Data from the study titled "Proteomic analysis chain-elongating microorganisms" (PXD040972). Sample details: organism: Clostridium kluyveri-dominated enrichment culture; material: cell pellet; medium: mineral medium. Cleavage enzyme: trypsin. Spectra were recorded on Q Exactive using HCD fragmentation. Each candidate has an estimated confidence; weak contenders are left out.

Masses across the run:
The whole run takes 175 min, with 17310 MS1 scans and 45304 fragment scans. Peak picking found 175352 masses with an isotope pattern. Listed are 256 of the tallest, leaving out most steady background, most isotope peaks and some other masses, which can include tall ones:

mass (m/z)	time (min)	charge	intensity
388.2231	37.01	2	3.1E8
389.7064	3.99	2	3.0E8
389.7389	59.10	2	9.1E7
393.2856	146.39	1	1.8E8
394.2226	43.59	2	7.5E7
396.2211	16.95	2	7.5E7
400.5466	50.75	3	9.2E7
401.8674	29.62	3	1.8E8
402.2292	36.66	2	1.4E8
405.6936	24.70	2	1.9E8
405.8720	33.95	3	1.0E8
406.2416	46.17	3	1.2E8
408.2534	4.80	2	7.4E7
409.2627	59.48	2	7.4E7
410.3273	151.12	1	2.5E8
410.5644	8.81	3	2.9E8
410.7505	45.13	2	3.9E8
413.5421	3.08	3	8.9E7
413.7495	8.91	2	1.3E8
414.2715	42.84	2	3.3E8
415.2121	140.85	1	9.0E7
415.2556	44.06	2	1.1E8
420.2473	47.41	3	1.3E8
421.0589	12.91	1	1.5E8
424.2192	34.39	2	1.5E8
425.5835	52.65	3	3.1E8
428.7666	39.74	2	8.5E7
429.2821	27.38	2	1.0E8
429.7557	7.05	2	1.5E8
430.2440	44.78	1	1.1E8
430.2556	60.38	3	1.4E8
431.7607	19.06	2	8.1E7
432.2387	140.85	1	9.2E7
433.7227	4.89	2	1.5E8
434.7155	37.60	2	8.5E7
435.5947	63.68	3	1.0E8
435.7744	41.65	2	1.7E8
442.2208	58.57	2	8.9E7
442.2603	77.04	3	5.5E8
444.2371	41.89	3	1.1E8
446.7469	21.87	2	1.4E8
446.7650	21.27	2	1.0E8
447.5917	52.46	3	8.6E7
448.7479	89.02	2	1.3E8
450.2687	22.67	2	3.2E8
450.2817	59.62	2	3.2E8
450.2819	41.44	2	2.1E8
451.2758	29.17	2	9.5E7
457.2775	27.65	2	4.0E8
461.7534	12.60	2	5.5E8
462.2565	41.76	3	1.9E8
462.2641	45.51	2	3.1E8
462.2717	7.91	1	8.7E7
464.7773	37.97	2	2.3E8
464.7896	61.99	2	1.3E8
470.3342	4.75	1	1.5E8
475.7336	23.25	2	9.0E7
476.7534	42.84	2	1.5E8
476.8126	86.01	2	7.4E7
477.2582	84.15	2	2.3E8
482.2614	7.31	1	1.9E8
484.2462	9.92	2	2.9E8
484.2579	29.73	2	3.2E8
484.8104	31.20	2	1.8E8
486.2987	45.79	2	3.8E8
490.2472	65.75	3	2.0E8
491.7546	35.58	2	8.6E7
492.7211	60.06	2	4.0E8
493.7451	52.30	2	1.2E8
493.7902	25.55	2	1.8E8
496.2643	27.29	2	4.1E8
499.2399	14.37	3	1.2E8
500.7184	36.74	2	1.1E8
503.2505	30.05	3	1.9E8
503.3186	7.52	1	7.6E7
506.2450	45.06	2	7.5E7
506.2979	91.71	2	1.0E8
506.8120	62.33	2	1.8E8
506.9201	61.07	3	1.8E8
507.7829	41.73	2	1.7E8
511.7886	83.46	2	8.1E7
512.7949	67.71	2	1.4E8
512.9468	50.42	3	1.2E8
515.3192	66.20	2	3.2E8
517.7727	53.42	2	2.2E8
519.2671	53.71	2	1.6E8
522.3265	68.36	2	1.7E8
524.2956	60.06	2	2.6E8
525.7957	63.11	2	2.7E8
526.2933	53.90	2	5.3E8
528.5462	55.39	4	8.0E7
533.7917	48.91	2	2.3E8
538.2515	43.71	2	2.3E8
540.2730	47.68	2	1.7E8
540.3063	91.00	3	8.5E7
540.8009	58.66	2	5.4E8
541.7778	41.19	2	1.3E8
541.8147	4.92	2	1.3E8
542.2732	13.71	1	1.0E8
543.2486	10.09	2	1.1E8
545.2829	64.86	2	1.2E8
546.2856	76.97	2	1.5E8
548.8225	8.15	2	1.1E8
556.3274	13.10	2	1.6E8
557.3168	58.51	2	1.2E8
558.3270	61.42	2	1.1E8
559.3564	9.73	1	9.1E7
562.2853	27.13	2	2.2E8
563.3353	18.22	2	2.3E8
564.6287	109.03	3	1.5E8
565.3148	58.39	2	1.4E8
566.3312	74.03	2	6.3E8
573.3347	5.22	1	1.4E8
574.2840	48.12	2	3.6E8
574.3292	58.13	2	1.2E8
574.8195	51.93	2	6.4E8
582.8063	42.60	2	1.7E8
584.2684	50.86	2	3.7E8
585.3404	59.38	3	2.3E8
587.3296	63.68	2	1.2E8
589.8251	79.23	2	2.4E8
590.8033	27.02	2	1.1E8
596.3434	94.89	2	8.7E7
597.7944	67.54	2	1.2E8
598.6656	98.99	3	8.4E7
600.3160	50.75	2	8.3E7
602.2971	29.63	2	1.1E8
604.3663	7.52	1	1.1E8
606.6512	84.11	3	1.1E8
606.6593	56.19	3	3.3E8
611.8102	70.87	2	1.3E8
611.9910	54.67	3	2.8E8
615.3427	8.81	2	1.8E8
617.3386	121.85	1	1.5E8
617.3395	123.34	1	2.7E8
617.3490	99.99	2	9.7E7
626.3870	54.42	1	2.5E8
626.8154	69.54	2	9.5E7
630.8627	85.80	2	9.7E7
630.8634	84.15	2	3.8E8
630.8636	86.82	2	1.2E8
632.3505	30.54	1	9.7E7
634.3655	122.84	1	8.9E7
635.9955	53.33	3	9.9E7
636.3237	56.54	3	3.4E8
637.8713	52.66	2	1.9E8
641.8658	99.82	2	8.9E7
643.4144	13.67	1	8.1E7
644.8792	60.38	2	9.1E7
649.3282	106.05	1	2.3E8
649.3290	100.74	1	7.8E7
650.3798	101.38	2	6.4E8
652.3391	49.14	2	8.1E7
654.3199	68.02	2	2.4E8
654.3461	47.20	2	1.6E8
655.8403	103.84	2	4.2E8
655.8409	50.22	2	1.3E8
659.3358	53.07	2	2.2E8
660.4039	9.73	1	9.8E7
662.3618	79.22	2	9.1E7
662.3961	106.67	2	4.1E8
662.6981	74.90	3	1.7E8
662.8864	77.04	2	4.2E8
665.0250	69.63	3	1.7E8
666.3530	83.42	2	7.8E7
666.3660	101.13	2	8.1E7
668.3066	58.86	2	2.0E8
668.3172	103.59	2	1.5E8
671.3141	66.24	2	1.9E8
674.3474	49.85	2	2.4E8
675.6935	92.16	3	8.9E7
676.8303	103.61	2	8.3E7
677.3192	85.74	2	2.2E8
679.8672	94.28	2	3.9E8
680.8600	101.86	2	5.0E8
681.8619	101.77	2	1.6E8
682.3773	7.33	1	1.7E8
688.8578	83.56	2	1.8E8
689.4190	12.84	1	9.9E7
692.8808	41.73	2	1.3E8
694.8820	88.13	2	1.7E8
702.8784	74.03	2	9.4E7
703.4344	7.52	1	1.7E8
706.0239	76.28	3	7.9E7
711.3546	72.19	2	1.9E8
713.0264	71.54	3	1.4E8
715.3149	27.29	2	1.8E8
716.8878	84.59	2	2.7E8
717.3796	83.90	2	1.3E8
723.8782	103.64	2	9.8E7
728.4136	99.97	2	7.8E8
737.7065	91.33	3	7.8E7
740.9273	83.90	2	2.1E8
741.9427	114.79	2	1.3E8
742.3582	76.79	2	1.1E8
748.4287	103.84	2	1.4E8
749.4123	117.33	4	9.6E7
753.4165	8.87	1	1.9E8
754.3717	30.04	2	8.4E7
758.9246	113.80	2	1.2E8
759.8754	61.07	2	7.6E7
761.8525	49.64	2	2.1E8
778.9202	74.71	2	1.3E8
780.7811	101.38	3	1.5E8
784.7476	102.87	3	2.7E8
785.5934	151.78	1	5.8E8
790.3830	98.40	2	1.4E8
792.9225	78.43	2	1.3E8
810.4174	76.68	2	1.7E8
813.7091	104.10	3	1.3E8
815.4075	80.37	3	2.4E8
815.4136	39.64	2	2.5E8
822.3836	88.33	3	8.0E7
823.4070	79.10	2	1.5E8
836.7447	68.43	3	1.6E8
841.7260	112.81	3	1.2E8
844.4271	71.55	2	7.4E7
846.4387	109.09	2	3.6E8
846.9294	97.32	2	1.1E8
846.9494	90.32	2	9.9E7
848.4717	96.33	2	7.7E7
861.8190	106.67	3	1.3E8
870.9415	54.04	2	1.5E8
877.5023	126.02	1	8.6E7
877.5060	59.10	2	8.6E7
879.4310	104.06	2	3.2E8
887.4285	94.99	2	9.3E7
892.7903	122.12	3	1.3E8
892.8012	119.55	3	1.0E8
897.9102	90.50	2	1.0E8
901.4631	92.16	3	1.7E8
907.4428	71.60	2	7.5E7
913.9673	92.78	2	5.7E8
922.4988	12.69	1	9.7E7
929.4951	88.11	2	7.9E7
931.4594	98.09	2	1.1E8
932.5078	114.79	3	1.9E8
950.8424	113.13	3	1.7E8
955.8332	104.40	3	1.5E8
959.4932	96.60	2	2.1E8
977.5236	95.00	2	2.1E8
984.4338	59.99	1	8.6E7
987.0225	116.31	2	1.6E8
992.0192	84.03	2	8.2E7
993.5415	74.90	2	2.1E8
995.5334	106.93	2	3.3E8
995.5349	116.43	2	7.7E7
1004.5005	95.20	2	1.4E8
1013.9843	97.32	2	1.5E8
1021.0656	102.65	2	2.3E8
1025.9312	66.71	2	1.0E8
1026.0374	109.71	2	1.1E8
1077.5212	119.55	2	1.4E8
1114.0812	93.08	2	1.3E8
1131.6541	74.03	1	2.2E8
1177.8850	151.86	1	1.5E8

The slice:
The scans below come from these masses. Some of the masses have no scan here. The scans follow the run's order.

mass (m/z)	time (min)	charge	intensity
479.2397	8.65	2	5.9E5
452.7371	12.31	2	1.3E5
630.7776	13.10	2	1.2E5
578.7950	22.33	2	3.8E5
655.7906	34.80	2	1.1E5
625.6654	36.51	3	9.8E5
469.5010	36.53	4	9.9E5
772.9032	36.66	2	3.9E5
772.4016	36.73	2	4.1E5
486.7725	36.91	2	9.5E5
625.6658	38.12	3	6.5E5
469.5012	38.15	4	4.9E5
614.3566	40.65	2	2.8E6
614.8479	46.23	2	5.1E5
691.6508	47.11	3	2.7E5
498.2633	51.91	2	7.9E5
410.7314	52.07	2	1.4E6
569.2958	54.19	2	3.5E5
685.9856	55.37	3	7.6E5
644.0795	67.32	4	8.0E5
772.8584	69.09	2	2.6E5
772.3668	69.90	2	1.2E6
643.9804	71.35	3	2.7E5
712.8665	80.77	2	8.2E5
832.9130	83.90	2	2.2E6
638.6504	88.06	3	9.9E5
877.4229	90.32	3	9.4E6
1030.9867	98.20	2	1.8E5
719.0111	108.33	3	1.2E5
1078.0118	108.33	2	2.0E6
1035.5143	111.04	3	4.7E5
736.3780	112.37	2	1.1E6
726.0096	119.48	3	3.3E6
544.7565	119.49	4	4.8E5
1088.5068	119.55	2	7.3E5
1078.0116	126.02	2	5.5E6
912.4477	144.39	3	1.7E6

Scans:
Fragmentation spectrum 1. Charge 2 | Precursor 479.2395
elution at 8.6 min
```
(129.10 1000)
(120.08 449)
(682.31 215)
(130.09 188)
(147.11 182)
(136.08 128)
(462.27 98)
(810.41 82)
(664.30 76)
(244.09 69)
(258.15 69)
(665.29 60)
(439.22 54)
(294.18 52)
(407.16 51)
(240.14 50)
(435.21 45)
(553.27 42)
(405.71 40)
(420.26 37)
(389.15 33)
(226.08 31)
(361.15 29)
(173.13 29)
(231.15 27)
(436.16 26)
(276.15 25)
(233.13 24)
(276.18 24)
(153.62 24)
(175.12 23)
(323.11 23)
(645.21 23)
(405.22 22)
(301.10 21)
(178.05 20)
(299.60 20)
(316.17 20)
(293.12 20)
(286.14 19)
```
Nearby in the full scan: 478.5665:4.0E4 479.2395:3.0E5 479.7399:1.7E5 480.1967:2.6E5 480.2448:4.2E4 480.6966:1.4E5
Interpreted peaks: 147.11 y1, 276.15 y2, 439.22 y3, 553.27 y4, 810.41 y6, 405.71 y6(2+), 276.18 b2, 405.22 b3, 682.31 b5, 129.10 y1-H2O, 130.09 y1-NH3, 258.15 y2-H2O, 664.30 b5-H2O, 665.29 b5-NH3, 226.08 internal-EN-H2O, 244.09 internal-EN, 293.12 internal-YE, 389.15 internal-ENY-H2O, 407.16 internal-ENY, 120.08 F immonium, 136.08 Y immonium
ID: FKENYEK
Est. probability: 0.99

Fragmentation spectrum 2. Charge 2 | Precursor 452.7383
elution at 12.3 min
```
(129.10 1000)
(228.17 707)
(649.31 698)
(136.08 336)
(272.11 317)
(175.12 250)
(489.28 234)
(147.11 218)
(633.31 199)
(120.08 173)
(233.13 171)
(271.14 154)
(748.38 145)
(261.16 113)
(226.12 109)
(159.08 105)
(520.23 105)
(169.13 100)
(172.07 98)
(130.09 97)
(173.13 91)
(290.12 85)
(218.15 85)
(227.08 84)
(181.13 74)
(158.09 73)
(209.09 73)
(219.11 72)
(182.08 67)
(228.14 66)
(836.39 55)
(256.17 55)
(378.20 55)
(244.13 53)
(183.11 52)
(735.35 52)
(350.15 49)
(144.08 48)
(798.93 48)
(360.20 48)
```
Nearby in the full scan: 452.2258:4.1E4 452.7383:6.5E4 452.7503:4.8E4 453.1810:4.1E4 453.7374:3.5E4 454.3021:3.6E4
Interpreted peaks: no assignments
ID: no confident match

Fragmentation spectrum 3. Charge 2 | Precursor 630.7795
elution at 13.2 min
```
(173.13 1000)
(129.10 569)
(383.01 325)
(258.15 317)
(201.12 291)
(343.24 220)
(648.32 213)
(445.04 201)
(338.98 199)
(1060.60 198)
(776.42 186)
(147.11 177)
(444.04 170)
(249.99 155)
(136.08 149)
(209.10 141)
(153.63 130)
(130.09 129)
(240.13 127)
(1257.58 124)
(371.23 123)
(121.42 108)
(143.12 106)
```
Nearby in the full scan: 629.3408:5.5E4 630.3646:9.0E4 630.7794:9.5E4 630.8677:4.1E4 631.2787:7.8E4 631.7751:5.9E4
Interpreted peaks: no assignments
ID: no confident match

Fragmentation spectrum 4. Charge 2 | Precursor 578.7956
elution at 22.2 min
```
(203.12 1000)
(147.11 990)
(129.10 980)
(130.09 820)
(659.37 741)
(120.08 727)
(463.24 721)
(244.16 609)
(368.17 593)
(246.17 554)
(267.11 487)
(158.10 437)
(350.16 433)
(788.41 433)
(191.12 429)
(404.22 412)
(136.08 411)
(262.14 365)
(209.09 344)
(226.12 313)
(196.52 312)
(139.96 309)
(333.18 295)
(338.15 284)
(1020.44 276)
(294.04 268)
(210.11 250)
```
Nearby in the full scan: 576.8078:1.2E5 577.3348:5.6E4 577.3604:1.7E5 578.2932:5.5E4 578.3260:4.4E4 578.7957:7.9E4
Interpreted peaks: 147.11 y1, 262.14 y2, 333.18 y3, 404.22 y4, 659.37 y7, 788.41 y8, 463.24 y9(2+), 368.17 b3, 129.10 y1-H2O, 130.09 y1-NH3, 350.16 b3-H2O, 203.12 a2, 267.11 internal-HE
ID: MVHEALAAADK picked at isotope +1
Est. probability: 0.99

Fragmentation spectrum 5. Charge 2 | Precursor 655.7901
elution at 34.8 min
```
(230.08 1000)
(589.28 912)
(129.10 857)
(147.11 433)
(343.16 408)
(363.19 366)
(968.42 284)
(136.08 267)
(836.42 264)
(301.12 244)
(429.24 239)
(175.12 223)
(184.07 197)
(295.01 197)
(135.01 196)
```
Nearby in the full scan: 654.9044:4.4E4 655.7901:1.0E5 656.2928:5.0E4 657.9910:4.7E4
Interpreted peaks: 147.11 y1, 363.19 y3, 589.28 y5, 968.42 y8, 230.08 b2, 343.16 b3, 129.10 y1-H2O, 136.08 Y immonium
ID: NDIYTDPESEK
Est. probability: 0.99

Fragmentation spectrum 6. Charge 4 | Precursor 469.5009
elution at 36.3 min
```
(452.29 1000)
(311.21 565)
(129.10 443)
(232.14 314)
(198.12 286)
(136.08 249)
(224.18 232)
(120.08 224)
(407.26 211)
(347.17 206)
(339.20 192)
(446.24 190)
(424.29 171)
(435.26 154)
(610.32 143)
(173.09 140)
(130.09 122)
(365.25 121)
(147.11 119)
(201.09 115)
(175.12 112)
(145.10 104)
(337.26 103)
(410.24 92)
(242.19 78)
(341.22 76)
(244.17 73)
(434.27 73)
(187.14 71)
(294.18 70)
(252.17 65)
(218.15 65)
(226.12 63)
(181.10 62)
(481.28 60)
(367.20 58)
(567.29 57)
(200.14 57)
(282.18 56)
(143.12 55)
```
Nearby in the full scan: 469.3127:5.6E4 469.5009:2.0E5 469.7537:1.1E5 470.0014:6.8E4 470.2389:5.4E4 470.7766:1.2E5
Interpreted peaks: 175.12 y1, 232.14 y2, 347.17 y3, 446.24 y4, 201.09 b2, 173.09 a2
ID: AESVKIDKENTTIVN[Deamidated]GR
Est. probability: 0.85

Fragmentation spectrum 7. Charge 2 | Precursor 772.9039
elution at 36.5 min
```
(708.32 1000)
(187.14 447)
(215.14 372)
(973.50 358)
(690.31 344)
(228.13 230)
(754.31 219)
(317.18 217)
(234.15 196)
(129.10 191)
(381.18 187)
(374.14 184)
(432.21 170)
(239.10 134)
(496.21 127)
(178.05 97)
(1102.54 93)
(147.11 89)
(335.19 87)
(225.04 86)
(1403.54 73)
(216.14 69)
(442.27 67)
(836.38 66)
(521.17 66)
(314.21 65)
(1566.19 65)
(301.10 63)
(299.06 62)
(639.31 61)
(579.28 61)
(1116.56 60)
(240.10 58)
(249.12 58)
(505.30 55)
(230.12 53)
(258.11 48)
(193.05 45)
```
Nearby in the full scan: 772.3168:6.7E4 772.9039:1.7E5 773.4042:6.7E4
Interpreted peaks: 147.11 y1, 234.15 y2, 335.19 y3, 505.30 y5, 973.50 y9, 1102.54 y10, 215.14 b2, 314.21 b3, 442.27 b4, 129.10 y1-H2O, 216.14 y2-H2O, 317.18 y3-H2O, 187.14 a2, 639.31 internal-PENQAV
ID: TIVQEPENQAVTSK picked at isotope +1
Est. probability: 0.99

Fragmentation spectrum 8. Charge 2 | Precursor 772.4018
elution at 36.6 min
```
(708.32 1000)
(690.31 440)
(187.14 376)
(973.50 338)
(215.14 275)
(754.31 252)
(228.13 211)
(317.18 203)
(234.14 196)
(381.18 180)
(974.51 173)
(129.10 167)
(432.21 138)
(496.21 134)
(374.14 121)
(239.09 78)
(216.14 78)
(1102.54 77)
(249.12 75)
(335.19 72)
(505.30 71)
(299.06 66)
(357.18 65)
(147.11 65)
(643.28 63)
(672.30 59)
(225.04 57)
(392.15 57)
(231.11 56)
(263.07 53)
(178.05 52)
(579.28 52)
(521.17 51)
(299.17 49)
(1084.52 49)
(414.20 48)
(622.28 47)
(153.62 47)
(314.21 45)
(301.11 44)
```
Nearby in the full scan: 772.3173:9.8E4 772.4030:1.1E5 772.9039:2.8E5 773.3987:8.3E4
Interpreted peaks: 147.11 y1, 234.14 y2, 335.19 y3, 505.30 y5, 973.50 y9, 1102.54 y10, 215.14 b2, 314.21 b3, 129.10 y1-H2O, 216.14 y2-H2O, 317.18 y3-H2O, 1084.52 y10-H2O, 187.14 a2, 299.17 internal-QAV, 357.18 internal-VQE
ID: TIVQEPENQAVTSK
Est. probability: 0.99

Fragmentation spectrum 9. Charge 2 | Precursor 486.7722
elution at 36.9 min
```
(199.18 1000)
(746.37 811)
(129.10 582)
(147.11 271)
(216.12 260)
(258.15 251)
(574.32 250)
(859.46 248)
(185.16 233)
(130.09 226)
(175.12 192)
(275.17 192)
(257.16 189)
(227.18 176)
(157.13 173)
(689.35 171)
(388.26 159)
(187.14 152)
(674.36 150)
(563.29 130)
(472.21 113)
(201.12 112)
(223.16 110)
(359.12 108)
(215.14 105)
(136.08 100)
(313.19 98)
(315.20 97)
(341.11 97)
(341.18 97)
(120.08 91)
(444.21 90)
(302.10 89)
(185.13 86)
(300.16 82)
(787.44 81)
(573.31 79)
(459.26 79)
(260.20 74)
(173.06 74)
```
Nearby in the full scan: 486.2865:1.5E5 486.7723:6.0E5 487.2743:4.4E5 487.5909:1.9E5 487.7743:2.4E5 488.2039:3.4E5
Interpreted peaks: 147.11 y1, 275.17 y2, 388.26 y3, 574.32 y5, 689.35 y6, 746.37 y7, 859.46 y8, 227.18 b2, 129.10 y1-H2O, 130.09 y1-NH3, 257.16 y2-H2O, 258.15 y2-NH3, 199.18 a2, 173.06 internal-GN[Deamidated], 300.16 internal-GEL, 302.10 internal-N[Deamidated]GE, 359.12 internal-GN[Deamidated]GE
ID: ILGN[Deamidated]GELQK
Est. probability: 0.99

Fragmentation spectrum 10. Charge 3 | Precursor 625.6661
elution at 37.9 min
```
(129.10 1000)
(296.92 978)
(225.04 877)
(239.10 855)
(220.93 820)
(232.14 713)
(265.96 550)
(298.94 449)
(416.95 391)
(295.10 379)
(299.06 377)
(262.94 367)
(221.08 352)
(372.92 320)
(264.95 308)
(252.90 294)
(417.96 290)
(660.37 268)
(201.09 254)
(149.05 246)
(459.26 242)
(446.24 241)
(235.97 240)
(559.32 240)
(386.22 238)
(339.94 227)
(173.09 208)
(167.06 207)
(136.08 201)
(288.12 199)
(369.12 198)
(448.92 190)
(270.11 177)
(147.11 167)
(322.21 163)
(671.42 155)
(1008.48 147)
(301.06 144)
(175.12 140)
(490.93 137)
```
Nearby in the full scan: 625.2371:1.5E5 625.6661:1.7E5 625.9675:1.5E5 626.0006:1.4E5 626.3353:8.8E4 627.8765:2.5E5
Same neutral mass as scan 6, in a different charge state, but 2 min later. Recurring here: scan 6's b2, y1, y2 and y4.
Interpreted peaks: 175.12 y1, 232.14 y2, 446.24 y4, 559.32 y5, 660.37 y6, 201.09 b2, 288.12 b3, 270.11 b3-H2O, 173.09 a2
ID: AESVKIDKENTTIVN[Deamidated]GR
Est. probability: 0.90

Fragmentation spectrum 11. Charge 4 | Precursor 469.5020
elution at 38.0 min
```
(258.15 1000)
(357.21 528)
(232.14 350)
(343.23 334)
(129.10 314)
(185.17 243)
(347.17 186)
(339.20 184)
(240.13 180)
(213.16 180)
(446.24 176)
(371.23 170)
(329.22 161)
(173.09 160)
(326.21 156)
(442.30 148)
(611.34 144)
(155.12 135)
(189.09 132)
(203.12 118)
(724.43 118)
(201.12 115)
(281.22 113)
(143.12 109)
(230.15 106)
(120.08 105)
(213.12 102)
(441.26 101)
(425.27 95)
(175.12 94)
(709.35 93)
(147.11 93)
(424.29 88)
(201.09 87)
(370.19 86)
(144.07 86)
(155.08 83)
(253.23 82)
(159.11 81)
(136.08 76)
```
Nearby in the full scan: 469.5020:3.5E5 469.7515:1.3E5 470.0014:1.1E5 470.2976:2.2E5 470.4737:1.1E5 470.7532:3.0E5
Same neutral mass as scan 10, in a different charge state and at about the same time. The peaks in common include scan 10's b2, y1, y2 and y4.
Interpreted peaks: 175.12 y1, 232.14 y2, 347.17 y3, 446.24 y4, 201.09 b2, 258.15 b5(2+), 611.34 b6-NH3, 173.09 a2, 357.21 internal-KID
ID: AESVKIDKENTTIVN[Deamidated]GR
Est. probability: 0.85

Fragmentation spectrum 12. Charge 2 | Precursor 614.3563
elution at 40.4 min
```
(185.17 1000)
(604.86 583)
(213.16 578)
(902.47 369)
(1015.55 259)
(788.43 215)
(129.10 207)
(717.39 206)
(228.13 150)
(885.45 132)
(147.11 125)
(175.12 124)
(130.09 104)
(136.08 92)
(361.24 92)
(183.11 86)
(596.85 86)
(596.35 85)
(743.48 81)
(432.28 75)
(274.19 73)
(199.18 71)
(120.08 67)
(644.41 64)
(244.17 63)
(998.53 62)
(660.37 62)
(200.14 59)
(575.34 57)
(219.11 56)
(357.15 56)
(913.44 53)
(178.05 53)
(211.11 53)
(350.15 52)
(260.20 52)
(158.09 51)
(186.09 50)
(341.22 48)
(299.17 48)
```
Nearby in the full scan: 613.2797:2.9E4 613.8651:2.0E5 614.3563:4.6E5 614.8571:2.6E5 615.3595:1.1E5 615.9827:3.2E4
Interpreted peaks: 147.11 y1, 260.20 y2, 361.24 y3, 432.28 y4, 660.37 y6, 717.39 y7, 788.43 y8, 902.47 y9, 1015.55 y10, 213.16 b2, 129.10 y1-H2O, 130.09 y1-NH3, 885.45 y9-NH3, 998.53 y10-NH3, 185.17 a2, 158.09 internal-NA-CO, 186.09 internal-NA, 200.14 internal-IN-CO, 228.13 internal-IN, 299.17 internal-INA, 341.22 internal-IIN, 357.15 internal-NAGN
ID: VIINAGNNATLK
Est. probability: 0.99

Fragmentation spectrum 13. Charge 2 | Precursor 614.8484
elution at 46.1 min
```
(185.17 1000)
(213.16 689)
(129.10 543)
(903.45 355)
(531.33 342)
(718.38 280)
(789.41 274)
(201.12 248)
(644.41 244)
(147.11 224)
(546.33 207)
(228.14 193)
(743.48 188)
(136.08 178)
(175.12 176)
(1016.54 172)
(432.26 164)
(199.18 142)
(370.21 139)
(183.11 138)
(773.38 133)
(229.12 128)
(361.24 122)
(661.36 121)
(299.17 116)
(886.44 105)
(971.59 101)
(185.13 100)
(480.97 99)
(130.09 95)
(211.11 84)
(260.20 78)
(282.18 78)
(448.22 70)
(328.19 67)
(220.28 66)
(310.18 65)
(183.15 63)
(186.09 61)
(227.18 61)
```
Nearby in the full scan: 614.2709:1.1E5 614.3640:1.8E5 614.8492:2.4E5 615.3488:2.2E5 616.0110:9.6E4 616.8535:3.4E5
Against scan 12, the neutral mass is about 0.98 Da heavier. The peaks in common include scan 12's b2, y1, y2 and y3. Moved by the same mass: scan 12's y6 to 661.36, y7 to 718.38, y8 to 789.41, y9 to 903.45, y10 to 1016.54.
Interpreted peaks: 147.11 y1, 260.20 y2, 361.24 y3, 546.33 y5, 661.36 y6, 718.38 y7, 789.41 y8, 903.45 y9, 1016.54 y10, 213.16 b2, 129.10 y1-H2O, 130.09 y1-NH3, 886.44 y9-NH3, 185.17 a2, 186.09 internal-NA, 199.18 internal-II-CO, 227.18 internal-II, 228.14 internal-IN, 299.17 internal-INA
ID: VIINAGN[Deamidated]NATLK
Est. probability: 0.95

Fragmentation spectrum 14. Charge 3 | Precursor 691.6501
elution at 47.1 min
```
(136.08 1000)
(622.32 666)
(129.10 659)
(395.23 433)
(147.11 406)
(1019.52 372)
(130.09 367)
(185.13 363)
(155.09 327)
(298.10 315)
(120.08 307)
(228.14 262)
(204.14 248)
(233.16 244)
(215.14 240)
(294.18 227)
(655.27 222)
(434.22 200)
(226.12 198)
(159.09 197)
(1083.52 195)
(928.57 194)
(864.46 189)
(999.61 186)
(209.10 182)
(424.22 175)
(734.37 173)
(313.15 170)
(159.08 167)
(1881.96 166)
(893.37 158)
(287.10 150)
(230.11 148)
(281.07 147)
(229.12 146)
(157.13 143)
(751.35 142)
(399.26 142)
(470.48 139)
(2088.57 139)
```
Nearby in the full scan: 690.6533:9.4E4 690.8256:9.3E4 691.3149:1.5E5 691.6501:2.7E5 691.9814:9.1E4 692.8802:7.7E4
Interpreted peaks: 147.11 y1, 424.22 y3, 622.32 y5, 751.35 y6, 864.46 y7, 434.22 b3, 129.10 y1-H2O, 130.09 y1-NH3, 1019.52 y9-NH3, 209.10 b3-NH3(2+), 313.15 internal-PTN, 136.08 Y immonium
ID: YNRPM[Oxidation]DQDTALEPTNYK picked at isotope +1
Est. probability: 0.90

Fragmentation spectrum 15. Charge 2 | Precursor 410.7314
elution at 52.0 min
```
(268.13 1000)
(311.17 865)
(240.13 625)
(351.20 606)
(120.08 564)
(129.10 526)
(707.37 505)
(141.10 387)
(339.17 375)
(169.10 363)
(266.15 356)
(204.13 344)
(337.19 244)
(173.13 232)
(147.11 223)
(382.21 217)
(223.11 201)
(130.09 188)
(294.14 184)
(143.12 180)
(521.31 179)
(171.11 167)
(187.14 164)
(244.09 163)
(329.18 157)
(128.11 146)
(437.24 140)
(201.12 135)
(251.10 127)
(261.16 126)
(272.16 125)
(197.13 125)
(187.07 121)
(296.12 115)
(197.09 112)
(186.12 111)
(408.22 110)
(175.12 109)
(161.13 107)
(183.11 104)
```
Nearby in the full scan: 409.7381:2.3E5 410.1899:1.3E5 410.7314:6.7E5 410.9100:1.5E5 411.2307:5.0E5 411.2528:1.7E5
Interpreted peaks: 147.11 y1, 204.13 y2, 351.20 y3, 521.31 y5, 261.16 y5(2+), 707.37 y7, 171.11 b2, 129.10 y1-H2O, 130.09 y1-NH3, 186.12 y2-H2O, 339.17 b4-H2O, 143.12 a2, 272.16 a3, 244.09 internal-GEG, 120.08 F immonium
ID: IGEGIFGK
Est. probability: 0.99

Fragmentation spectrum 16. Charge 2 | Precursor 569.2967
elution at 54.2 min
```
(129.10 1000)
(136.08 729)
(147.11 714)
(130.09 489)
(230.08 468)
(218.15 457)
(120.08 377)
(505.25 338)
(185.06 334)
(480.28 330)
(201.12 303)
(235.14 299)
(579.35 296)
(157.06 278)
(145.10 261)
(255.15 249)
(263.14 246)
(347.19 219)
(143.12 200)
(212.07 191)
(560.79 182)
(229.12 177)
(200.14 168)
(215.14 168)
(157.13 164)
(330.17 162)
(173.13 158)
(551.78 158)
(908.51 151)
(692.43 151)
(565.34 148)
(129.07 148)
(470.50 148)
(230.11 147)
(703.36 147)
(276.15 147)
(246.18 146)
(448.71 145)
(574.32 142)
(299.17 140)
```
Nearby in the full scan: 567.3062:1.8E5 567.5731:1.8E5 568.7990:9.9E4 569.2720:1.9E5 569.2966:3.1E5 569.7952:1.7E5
Interpreted peaks: 147.11 y1, 218.15 y2, 480.28 y4, 579.35 y5, 692.43 y6, 908.51 y8, 230.08 b2, 129.10 y1-H2O, 130.09 y1-NH3, 200.14 y2-H2O, 201.12 y2-NH3, 212.07 b2-H2O, 560.79 precursor-NH3(2+), 229.12 internal-DL, 235.14 internal-VY-CO, 263.14 internal-VY, 330.17 internal-TDL, 136.08 Y immonium
ID: NN[Deamidated]TDLVYVAK
Est. probability: 0.70
Also possible: N[Deamidated]NTDLVYVAK (confidence 0.15)

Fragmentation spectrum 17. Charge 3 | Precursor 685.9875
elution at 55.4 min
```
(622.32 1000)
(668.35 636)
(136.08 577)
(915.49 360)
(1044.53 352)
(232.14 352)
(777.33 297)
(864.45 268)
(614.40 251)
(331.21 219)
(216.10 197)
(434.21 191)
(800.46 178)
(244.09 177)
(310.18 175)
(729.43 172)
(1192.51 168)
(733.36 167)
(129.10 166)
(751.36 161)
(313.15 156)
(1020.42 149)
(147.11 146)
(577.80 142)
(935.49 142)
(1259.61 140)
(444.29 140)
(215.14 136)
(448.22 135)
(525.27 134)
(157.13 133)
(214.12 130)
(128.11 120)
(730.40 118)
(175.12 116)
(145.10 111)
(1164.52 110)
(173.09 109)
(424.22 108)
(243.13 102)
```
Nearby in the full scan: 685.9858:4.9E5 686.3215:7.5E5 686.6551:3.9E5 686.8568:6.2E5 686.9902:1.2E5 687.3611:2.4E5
Interpreted peaks: 147.11 y1, 310.18 y2, 424.22 y3, 525.27 y4, 622.32 y5, 751.36 y6, 864.45 y7, 935.49 y8, 434.21 b3, 777.33 b6, 1020.42 b8, 1192.51 b10, 129.10 y1-H2O, 733.36 y6-H2O, 1164.52 a10, 145.10 internal-TA-CO, 173.09 internal-TA, 215.14 internal-LE-CO, 216.10 internal-TN, 243.13 internal-LE, 244.09 internal-DQ, 313.15 internal-PTN, 136.08 Y immonium
ID: YNRPMDQDTALEPTNYK
Est. probability: 0.99

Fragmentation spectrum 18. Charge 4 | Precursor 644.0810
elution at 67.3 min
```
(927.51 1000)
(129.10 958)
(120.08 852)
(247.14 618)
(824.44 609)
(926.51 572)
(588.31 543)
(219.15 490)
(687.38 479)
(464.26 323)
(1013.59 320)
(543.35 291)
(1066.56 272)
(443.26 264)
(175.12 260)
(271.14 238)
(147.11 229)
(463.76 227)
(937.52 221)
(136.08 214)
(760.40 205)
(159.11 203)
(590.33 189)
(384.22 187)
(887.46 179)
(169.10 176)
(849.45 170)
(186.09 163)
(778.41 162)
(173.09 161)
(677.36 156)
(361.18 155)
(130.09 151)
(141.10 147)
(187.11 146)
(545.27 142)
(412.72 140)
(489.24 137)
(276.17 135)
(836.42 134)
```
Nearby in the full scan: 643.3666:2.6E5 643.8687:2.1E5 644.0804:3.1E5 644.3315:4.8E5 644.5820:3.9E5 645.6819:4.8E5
Interpreted peaks: 175.12 y1, 361.18 y3, 489.24 y4, 588.31 y5, 687.38 y6, 824.44 y7, 412.72 y7(2+), 937.52 y8, 1066.56 y9, 443.26 b4, 590.33 b5, 677.36 b6, 778.41 b7, 849.45 b8, 760.40 b7-H2O, 384.22 internal-VVQG, 120.08 F immonium
ID: KSQVFSTAADGQTSVEIHVVQGER
Est. probability: 0.99

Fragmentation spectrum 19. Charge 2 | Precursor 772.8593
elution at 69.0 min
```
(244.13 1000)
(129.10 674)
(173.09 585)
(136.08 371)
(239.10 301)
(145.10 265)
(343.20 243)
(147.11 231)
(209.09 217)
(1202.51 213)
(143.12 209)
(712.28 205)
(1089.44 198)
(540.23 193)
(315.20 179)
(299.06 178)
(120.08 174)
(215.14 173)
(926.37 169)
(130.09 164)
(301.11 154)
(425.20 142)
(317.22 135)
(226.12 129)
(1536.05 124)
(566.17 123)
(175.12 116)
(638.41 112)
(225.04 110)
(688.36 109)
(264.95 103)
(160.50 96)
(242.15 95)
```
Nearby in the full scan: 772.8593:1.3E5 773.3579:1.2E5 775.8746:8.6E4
Interpreted peaks: 147.11 y1, 425.20 y3, 540.23 y4, 712.28 y6, 926.37 y8, 1089.44 y9, 1202.51 y10, 173.09 b2, 244.13 b3, 343.20 b4, 129.10 y1-H2O, 130.09 y1-NH3, 226.12 b3-H2O, 145.10 a2, 315.20 a4, 242.15 internal-AAV, 136.08 Y immonium
ID: TAAVLYDVGN[Deamidated]DYDK
Est. probability: 0.98

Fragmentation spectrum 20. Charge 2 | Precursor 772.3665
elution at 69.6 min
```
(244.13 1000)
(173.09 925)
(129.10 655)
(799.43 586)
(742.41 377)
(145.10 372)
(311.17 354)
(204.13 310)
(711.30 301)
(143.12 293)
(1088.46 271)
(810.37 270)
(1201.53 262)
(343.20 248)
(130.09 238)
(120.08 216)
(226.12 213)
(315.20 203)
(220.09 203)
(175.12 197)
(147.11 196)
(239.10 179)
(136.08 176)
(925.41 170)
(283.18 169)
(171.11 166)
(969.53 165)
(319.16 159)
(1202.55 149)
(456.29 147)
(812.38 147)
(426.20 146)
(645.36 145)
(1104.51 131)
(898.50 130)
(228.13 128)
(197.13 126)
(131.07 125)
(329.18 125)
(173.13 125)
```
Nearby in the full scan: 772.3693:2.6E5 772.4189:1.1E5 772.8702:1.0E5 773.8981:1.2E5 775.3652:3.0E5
Compared with scan 19, this peptide measures about 0.99 Da lighter. Recurring here: scan 19's b2, b3, b4 and y1. Moved by the same mass: that scan's y6 to 711.30, y9 to 1088.46, y10 to 1201.53.
Interpreted peaks: 147.11 y1, 711.30 y6, 810.37 y7, 1088.46 y9, 1201.53 y10, 173.09 b2, 244.13 b3, 343.20 b4, 456.29 b5, 129.10 y1-H2O, 130.09 y1-NH3, 226.12 b3-H2O, 145.10 a2, 315.20 a4, 143.12 internal-AV-CO, 171.11 internal-AV, 136.08 Y immonium
ID: TAAVLYDVGNDYDK
Est. probability: 0.99

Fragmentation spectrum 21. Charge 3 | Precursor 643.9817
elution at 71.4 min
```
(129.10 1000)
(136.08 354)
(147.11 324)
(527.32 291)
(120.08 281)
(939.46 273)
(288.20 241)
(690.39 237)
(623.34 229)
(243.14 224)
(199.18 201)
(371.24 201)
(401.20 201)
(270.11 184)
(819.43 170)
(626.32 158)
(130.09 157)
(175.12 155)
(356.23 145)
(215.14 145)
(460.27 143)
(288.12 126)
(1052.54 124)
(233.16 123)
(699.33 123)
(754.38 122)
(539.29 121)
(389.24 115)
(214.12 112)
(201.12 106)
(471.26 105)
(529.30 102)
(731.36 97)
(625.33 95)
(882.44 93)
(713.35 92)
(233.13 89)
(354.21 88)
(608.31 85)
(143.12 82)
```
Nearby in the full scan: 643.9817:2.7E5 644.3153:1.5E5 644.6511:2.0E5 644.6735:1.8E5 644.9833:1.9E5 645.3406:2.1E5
Interpreted peaks: 147.11 y1, 389.24 y3, 460.27 y4, 623.34 y5, 754.38 y6, 882.44 y8, 939.46 y9, 1052.54 y10, 731.36 b7, 129.10 y1-H2O, 130.09 y1-NH3, 713.35 b7-H2O, 136.08 Y immonium
ID: VKTEDGTM[Oxidation]LGGAMYALEK
Est. probability: 0.99

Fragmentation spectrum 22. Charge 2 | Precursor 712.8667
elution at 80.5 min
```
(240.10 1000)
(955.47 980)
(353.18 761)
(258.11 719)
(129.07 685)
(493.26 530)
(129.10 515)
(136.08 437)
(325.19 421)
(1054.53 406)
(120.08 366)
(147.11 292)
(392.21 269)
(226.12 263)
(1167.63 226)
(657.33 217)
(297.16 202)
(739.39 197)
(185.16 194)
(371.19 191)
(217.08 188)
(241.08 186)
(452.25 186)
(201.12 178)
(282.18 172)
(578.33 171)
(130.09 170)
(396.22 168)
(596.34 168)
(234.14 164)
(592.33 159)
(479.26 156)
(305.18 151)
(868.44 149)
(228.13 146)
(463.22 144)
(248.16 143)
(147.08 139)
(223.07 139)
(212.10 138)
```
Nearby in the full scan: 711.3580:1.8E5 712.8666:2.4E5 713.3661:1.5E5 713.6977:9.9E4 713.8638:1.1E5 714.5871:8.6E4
Interpreted peaks: 147.11 y1, 234.14 y2, 305.18 y3, 392.21 y4, 493.26 y5, 592.33 y6, 739.39 y7, 868.44 y8, 955.47 y9, 1054.53 y10, 1167.63 y11, 258.11 b2, 371.19 b3, 129.10 y1-H2O, 130.09 y1-NH3, 240.10 b2-H2O, 241.08 b2-NH3, 353.18 b3-H2O, 452.25 b4-H2O, 201.12 internal-VT, 217.08 internal-SE, 463.22 internal-VSEF, 120.08 F immonium
ID: EQLVSEFVTSASK
Est. probability: 0.99

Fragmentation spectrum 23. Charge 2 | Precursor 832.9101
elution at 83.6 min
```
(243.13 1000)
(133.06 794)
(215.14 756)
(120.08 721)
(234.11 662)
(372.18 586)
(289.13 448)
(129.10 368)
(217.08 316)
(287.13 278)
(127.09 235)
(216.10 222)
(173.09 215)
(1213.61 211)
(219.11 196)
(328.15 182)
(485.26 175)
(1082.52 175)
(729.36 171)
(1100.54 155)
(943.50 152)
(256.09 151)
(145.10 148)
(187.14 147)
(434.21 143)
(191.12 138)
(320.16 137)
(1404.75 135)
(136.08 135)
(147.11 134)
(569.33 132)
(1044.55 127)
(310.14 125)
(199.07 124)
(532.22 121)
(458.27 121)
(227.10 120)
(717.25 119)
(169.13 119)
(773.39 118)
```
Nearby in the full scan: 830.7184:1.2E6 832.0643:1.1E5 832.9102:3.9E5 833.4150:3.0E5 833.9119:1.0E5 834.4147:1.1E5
Interpreted peaks: 133.06 y1, 234.11 y2, 243.13 b2, 372.18 b3, 485.26 b4, 773.39 b6, 1100.54 b9, 1213.61 b10, 216.10 y2-H2O, 217.08 y2-NH3, 287.13 y3-H2O, 434.21 y4-H2O, 1082.52 b9-H2O, 215.14 a2, 145.10 internal-AT-CO, 173.09 internal-AT, 191.12 internal-FA-CO, 219.11 internal-FA, 227.10 internal-PE, 289.13 internal-C[Carbamidomethyl]K, 310.14 internal-PET-H2O, 320.16 internal-FAT, 328.15 internal-PET, 120.08 F immonium
ID: LEEIC[Carbamidomethyl]KPETIFATN
Est. probability: 0.99

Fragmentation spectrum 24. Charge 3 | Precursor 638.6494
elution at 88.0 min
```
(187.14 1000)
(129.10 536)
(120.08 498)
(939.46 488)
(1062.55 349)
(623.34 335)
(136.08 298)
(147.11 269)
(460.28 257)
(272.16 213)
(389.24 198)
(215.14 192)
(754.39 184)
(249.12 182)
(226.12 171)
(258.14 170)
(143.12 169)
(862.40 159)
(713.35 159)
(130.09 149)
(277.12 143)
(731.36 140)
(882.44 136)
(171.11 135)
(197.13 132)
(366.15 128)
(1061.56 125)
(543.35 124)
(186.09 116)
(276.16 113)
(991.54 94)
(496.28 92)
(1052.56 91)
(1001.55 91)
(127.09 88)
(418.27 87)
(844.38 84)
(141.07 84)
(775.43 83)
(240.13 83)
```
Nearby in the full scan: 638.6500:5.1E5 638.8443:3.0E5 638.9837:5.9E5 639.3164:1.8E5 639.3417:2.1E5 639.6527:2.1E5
Against scan 21, this peptide measures about 16.00 Da lighter. The peaks in common include scan 21's y1, y3, y4, y5, y6, y8, y9 and y10.
Interpreted peaks: 147.11 y1, 276.16 y2, 389.24 y3, 460.28 y4, 623.34 y5, 754.39 y6, 882.44 y8, 939.46 y9, 1052.56 y10, 731.36 b7, 862.40 b8, 129.10 y1-H2O, 130.09 y1-NH3, 258.14 y2-H2O, 713.35 b7-H2O, 844.38 b8-H2O, 186.09 internal-GGA, 366.15 internal-AMY, 136.08 Y immonium
ID: VKTEDGTMLGGAMYALEK
Est. probability: 0.99

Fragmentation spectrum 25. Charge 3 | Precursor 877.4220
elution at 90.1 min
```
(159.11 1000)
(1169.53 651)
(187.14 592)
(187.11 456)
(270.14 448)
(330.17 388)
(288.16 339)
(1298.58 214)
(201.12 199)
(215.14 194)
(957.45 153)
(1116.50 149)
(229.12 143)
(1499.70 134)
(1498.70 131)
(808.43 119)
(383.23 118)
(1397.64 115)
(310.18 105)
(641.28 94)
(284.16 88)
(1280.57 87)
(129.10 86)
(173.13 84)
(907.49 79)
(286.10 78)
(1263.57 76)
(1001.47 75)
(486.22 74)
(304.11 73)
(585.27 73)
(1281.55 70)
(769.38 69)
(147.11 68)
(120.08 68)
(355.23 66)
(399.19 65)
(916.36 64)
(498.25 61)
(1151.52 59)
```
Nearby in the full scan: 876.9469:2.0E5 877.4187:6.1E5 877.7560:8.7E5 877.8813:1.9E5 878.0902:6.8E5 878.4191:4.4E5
Interpreted peaks: no assignments
ID: unknown

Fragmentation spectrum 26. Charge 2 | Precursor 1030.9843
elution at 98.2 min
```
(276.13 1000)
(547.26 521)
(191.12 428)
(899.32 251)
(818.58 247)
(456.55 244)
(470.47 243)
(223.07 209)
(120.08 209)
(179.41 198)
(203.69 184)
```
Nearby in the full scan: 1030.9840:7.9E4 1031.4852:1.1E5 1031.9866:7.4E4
Interpreted peaks: 223.07 y2, 547.26 y6, 276.13 b3, 191.12 a2, 120.08 F immonium
ID: AFGAPSGQAFGIMHAAPAGVGM[Oxidation]
Est. probability: 0.60

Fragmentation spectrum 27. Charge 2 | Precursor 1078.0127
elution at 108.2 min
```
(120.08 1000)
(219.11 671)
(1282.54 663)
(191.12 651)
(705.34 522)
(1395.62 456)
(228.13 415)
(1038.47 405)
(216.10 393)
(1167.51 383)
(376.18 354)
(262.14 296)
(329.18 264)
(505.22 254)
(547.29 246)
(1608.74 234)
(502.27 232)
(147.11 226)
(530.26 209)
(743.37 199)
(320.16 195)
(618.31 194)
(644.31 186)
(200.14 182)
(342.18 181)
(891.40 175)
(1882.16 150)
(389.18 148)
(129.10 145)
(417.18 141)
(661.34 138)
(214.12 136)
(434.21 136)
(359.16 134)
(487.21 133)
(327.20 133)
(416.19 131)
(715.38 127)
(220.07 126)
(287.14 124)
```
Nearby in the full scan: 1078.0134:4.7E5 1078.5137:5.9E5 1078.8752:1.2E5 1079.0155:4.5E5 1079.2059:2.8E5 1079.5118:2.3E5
Interpreted peaks: 147.11 y1, 262.14 y2, 376.18 y3, 505.22 y4, 618.31 y5, 705.34 y6, 891.40 y8, 1038.47 y9, 1167.51 y10, 1282.54 y11, 1395.62 y12, 1608.74 y14, 219.11 b2, 320.16 b3, 434.21 b4, 547.29 b5, 661.34 b6, 129.10 y1-H2O, 359.16 y3-NH3, 487.21 y4-H2O, 416.19 b4-H2O, 417.18 b4-NH3, 530.26 b5-NH3, 644.31 b6-NH3, 743.37 b7-NH3, 191.12 a2, 200.14 internal-NL-CO, 214.12 internal-NV, 216.10 internal-TN, 228.13 internal-NL, 287.14 internal-ATN, 327.20 internal-LNV, 329.18 internal-TNL, 342.18 internal-NLN, 120.08 F immonium
ID: FATNLNVLN[Deamidated]EFADSLENDK
Est. probability: 0.99

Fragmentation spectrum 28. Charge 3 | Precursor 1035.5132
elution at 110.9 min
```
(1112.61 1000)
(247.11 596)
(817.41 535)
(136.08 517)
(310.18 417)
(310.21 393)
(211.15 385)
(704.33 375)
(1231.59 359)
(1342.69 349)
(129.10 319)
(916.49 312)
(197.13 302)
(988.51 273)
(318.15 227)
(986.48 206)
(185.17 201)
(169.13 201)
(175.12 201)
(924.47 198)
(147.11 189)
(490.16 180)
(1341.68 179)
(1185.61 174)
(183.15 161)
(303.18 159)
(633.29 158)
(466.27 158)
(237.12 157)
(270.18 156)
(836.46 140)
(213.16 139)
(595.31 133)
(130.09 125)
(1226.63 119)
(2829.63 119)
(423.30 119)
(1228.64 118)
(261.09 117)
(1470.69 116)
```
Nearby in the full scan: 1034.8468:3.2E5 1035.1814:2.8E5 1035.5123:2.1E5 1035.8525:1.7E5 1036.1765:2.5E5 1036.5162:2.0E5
Interpreted peaks: 175.12 y1, 303.18 y3, 633.29 y6, 704.33 y7, 817.41 y8, 916.49 y9, 1112.61 y11, 1341.68 y14, 213.16 b2, 270.18 b3, 1231.59 b12, 185.17 a2, 1342.69 y14 M+1
ID: VIGIDLGTTNSC[Carbamidomethyl]VAVMEGGDPVVIANSEGAR picked at isotope +3
Est. probability: 0.80
Also possible: VIGIDLGTTN[Deamidated]SC[Carbamidomethyl]VAVMEGGDPVVIANSEGAR picked at isotope +2 (confidence 0.05)
The 1 Da shift has two readings: isotope or deamidation.

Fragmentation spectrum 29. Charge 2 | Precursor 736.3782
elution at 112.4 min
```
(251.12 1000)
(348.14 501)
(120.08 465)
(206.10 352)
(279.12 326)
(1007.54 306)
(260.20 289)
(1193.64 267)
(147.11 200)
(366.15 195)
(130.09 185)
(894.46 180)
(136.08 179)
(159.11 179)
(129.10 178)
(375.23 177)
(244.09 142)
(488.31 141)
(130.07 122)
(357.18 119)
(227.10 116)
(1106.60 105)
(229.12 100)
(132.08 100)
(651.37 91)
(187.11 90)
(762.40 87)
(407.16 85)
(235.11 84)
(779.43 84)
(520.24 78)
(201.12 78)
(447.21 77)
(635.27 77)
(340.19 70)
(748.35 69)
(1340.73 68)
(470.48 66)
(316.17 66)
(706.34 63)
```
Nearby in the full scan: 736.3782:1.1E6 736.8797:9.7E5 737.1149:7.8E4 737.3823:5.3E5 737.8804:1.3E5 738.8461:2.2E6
Interpreted peaks: 147.11 y1, 260.20 y2, 375.23 y3, 488.31 y4, 651.37 y5, 779.43 y6, 894.46 y7, 1007.54 y8, 1106.60 y9, 1193.64 y10, 1340.73 y11, 279.12 b2, 366.15 b3, 129.10 y1-H2O, 130.09 y1-NH3, 762.40 y6-NH3, 348.14 b3-H2O, 447.21 b4-H2O, 251.12 a2, 159.11 internal-SV-CO, 187.11 internal-SV, 201.12 internal-LD-CO, 229.12 internal-LD, 235.11 internal-FS, 244.09 internal-DQ, 357.18 internal-LDQ, 407.16 internal-DQY, 520.24 internal-LDQY, 120.08 F immonium, 136.08 Y immonium
ID: MFSVLDQYIDLK
Est. probability: 0.99

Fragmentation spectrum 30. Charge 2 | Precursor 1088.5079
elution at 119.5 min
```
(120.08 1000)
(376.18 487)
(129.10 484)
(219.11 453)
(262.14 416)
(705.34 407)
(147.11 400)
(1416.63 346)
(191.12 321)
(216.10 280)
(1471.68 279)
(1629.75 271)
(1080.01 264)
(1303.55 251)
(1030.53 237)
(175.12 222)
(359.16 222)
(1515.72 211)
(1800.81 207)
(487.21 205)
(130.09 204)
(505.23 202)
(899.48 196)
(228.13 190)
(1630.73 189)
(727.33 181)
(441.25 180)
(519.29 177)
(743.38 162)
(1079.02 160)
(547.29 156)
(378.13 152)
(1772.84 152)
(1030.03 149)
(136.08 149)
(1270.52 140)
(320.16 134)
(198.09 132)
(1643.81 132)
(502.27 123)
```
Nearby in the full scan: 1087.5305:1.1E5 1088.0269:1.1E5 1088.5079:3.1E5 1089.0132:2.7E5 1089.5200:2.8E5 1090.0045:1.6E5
Compared with scan 27, the neutral mass is about 20.99 Da heavier. Shared peaks include that scan's b2, b3, b5, y1, y2, y3, y4 and y6. Shifted by that mass: that scan's y11 to 1303.55, y12 to 1416.63, y14 to 1629.75.
Interpreted peaks: 147.11 y1, 262.14 y2, 376.18 y3, 505.23 y4, 705.34 y6, 1303.55 y11, 1416.63 y12, 1515.72 y13, 1629.75 y14, 219.11 b2, 320.16 b3, 547.29 b5, 1471.68 b13, 129.10 y1-H2O, 130.09 y1-NH3, 359.16 y3-NH3, 487.21 y4-H2O, 743.38 b7-NH3, 191.12 a2, 519.29 a5, 1080.01 precursor-NH3(2+), 198.09 internal-TN-H2O, 216.10 internal-TN, 228.13 internal-NL, 441.25 internal-NLNV, 120.08 F immonium
ID: FATNLNVLNEFADSLENDK and a sodium ion in place of a proton (+21.982 Da), position not fixed by the fragments
Est. probability: 0.90

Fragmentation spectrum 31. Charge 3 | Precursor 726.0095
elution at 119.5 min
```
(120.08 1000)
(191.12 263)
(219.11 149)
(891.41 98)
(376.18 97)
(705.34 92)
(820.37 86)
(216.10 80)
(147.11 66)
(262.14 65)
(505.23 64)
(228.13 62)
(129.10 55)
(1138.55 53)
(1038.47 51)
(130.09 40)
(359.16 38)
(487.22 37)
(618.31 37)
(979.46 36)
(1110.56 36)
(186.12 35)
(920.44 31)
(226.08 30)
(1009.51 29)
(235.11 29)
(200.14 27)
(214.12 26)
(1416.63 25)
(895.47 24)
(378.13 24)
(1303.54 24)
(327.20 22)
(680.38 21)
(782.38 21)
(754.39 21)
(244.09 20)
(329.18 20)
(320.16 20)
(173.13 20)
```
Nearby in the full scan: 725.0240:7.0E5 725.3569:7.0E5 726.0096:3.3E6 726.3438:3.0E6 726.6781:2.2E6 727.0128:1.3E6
The same neutral mass as scan 30, in a different charge state and at about the same time. A modification may sit on another residue here, which would move the fragments between the two sites. The peaks in common include scan 30's b3, y1, y2, y3, y4, y6, y11 and y12.
Interpreted peaks: 147.11 y1, 262.14 y2, 376.18 y3, 505.23 y4, 618.31 y5, 705.34 y6, 820.37 y7, 891.41 y8, 1038.47 y9, 1303.54 y11, 1416.63 y12, 979.46 y17(2+), 219.11 b2, 320.16 b3, 1138.55 b10, 129.10 y1-H2O, 130.09 y1-NH3, 359.16 y3-NH3, 487.22 y4-H2O, 191.12 a2, 1110.56 a10, 186.12 internal-NV-CO, 200.14 internal-NL-CO, 214.12 internal-NV, 216.10 internal-TN, 226.08 internal-EN-H2O, 228.13 internal-NL, 244.09 internal-EN, 327.20 internal-LNV, 329.18 internal-TNL, 120.08 F immonium
ID: FATNLNVLNEFADSLENDK plus a sodium ion in place of a proton (+21.982 Da), site not determined
Est. probability: 0.90

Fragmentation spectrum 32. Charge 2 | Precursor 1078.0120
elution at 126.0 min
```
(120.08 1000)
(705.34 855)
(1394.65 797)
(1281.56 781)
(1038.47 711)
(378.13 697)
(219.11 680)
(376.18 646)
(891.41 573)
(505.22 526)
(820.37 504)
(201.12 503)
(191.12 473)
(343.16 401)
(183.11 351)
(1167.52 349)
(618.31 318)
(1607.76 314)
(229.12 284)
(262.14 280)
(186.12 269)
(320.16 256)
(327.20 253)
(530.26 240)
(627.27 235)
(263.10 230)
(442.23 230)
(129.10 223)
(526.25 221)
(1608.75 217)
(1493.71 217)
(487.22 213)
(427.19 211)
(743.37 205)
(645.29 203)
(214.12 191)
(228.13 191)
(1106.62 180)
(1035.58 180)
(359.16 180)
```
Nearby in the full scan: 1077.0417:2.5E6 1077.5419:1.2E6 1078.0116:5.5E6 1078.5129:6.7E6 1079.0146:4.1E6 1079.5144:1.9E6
The same precursor as scan 27, but 18 min later. A modification may sit on another residue here, which would move the fragments between the two sites. The peaks in common include scan 27's y2, y3, y4, y5, y6, y8, y9 and y10.
Interpreted peaks: 262.14 y2, 376.18 y3, 505.22 y4, 618.31 y5, 705.34 y6, 820.37 y7, 891.41 y8, 1038.47 y9, 1167.52 y10, 1281.56 y11, 1394.65 y12, 1493.71 y13, 1607.76 y14, 219.11 b2, 320.16 b3, 129.10 y1-H2O, 359.16 y3-NH3, 487.22 y4-H2O, 530.26 b5-H2O, 645.29 b6-NH3, 743.37 b7-H2O, 191.12 a2, 183.11 internal-SL-H2O, 186.12 internal-NV-CO, 201.12 internal-SL, 214.12 internal-NV, 228.13 internal-LN, 229.12 internal-N[Deamidated]L, 327.20 internal-LNV, 343.16 internal-N[Deamidated]LN, 442.23 internal-N[Deamidated]LNV, 120.08 F immonium
ID: FATN[Deamidated]LNVLNEFADSLENDK
Est. probability: 0.55
Also possible: FATNLN[Deamidated]VLNEFADSLENDK (confidence 0.40)
Too few site-determining ions to place the modification firmly.

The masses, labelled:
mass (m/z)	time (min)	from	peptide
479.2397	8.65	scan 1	FKENYEK
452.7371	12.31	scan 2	unassigned
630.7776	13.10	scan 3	unassigned
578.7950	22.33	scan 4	MVHEALAAADK picked at isotope +1
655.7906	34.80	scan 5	NDIYTDPESEK
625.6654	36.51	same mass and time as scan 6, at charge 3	AESVKIDKENTTIVN[Deamidated]GR
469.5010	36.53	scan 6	AESVKIDKENTTIVN[Deamidated]GR
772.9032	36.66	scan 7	TIVQEPENQAVTSK picked at isotope +1
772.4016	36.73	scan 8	TIVQEPENQAVTSK
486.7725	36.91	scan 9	ILGN[Deamidated]GELQK
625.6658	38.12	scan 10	AESVKIDKENTTIVN[Deamidated]GR
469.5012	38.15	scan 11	AESVKIDKENTTIVN[Deamidated]GR
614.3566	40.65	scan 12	VIINAGNNATLK
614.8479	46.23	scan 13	VIINAGN[Deamidated]NATLK
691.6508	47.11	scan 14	YNRPM[Oxidation]DQDTALEPTNYK picked at isotope +1
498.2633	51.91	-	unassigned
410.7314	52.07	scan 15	IGEGIFGK
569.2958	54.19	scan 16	NN[Deamidated]TDLVYVAK (uncertain)
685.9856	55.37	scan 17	YNRPMDQDTALEPTNYK
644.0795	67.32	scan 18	KSQVFSTAADGQTSVEIHVVQGER
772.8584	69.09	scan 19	TAAVLYDVGN[Deamidated]DYDK
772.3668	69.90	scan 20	TAAVLYDVGNDYDK
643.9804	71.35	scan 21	VKTEDGTM[Oxidation]LGGAMYALEK
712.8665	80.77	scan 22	EQLVSEFVTSASK
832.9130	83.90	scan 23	LEEIC[Carbamidomethyl]KPETIFATN
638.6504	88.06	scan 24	VKTEDGTMLGGAMYALEK
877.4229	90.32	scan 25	unassigned
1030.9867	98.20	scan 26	AFGAPSGQAFGIMHAAPAGVGM[Oxidation] (uncertain)
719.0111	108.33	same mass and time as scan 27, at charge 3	FATNLNVLN[Deamidated]EFADSLENDK
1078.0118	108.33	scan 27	FATNLNVLN[Deamidated]EFADSLENDK
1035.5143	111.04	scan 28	VIGIDLGTTNSC[Carbamidomethyl]VAVMEGGDPVVIANSEGAR picked at isotope +3 (uncertain)
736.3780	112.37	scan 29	MFSVLDQYIDLK
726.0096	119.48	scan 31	FATNLNVLNEFADSLENDK with a sodium ion in place of a proton (+21.982 Da); the site is not settled
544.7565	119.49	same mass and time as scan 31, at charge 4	FATNLNVLNEFADSLENDK, carrying a sodium ion in place of a proton (+21.982 Da) at an undetermined site
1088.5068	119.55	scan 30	FATNLNVLNEFADSLENDK with a sodium ion in place of a proton (+21.982 Da); the site is not settled
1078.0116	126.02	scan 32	FATN[Deamidated]LNVLNEFADSLENDK (site uncertain)
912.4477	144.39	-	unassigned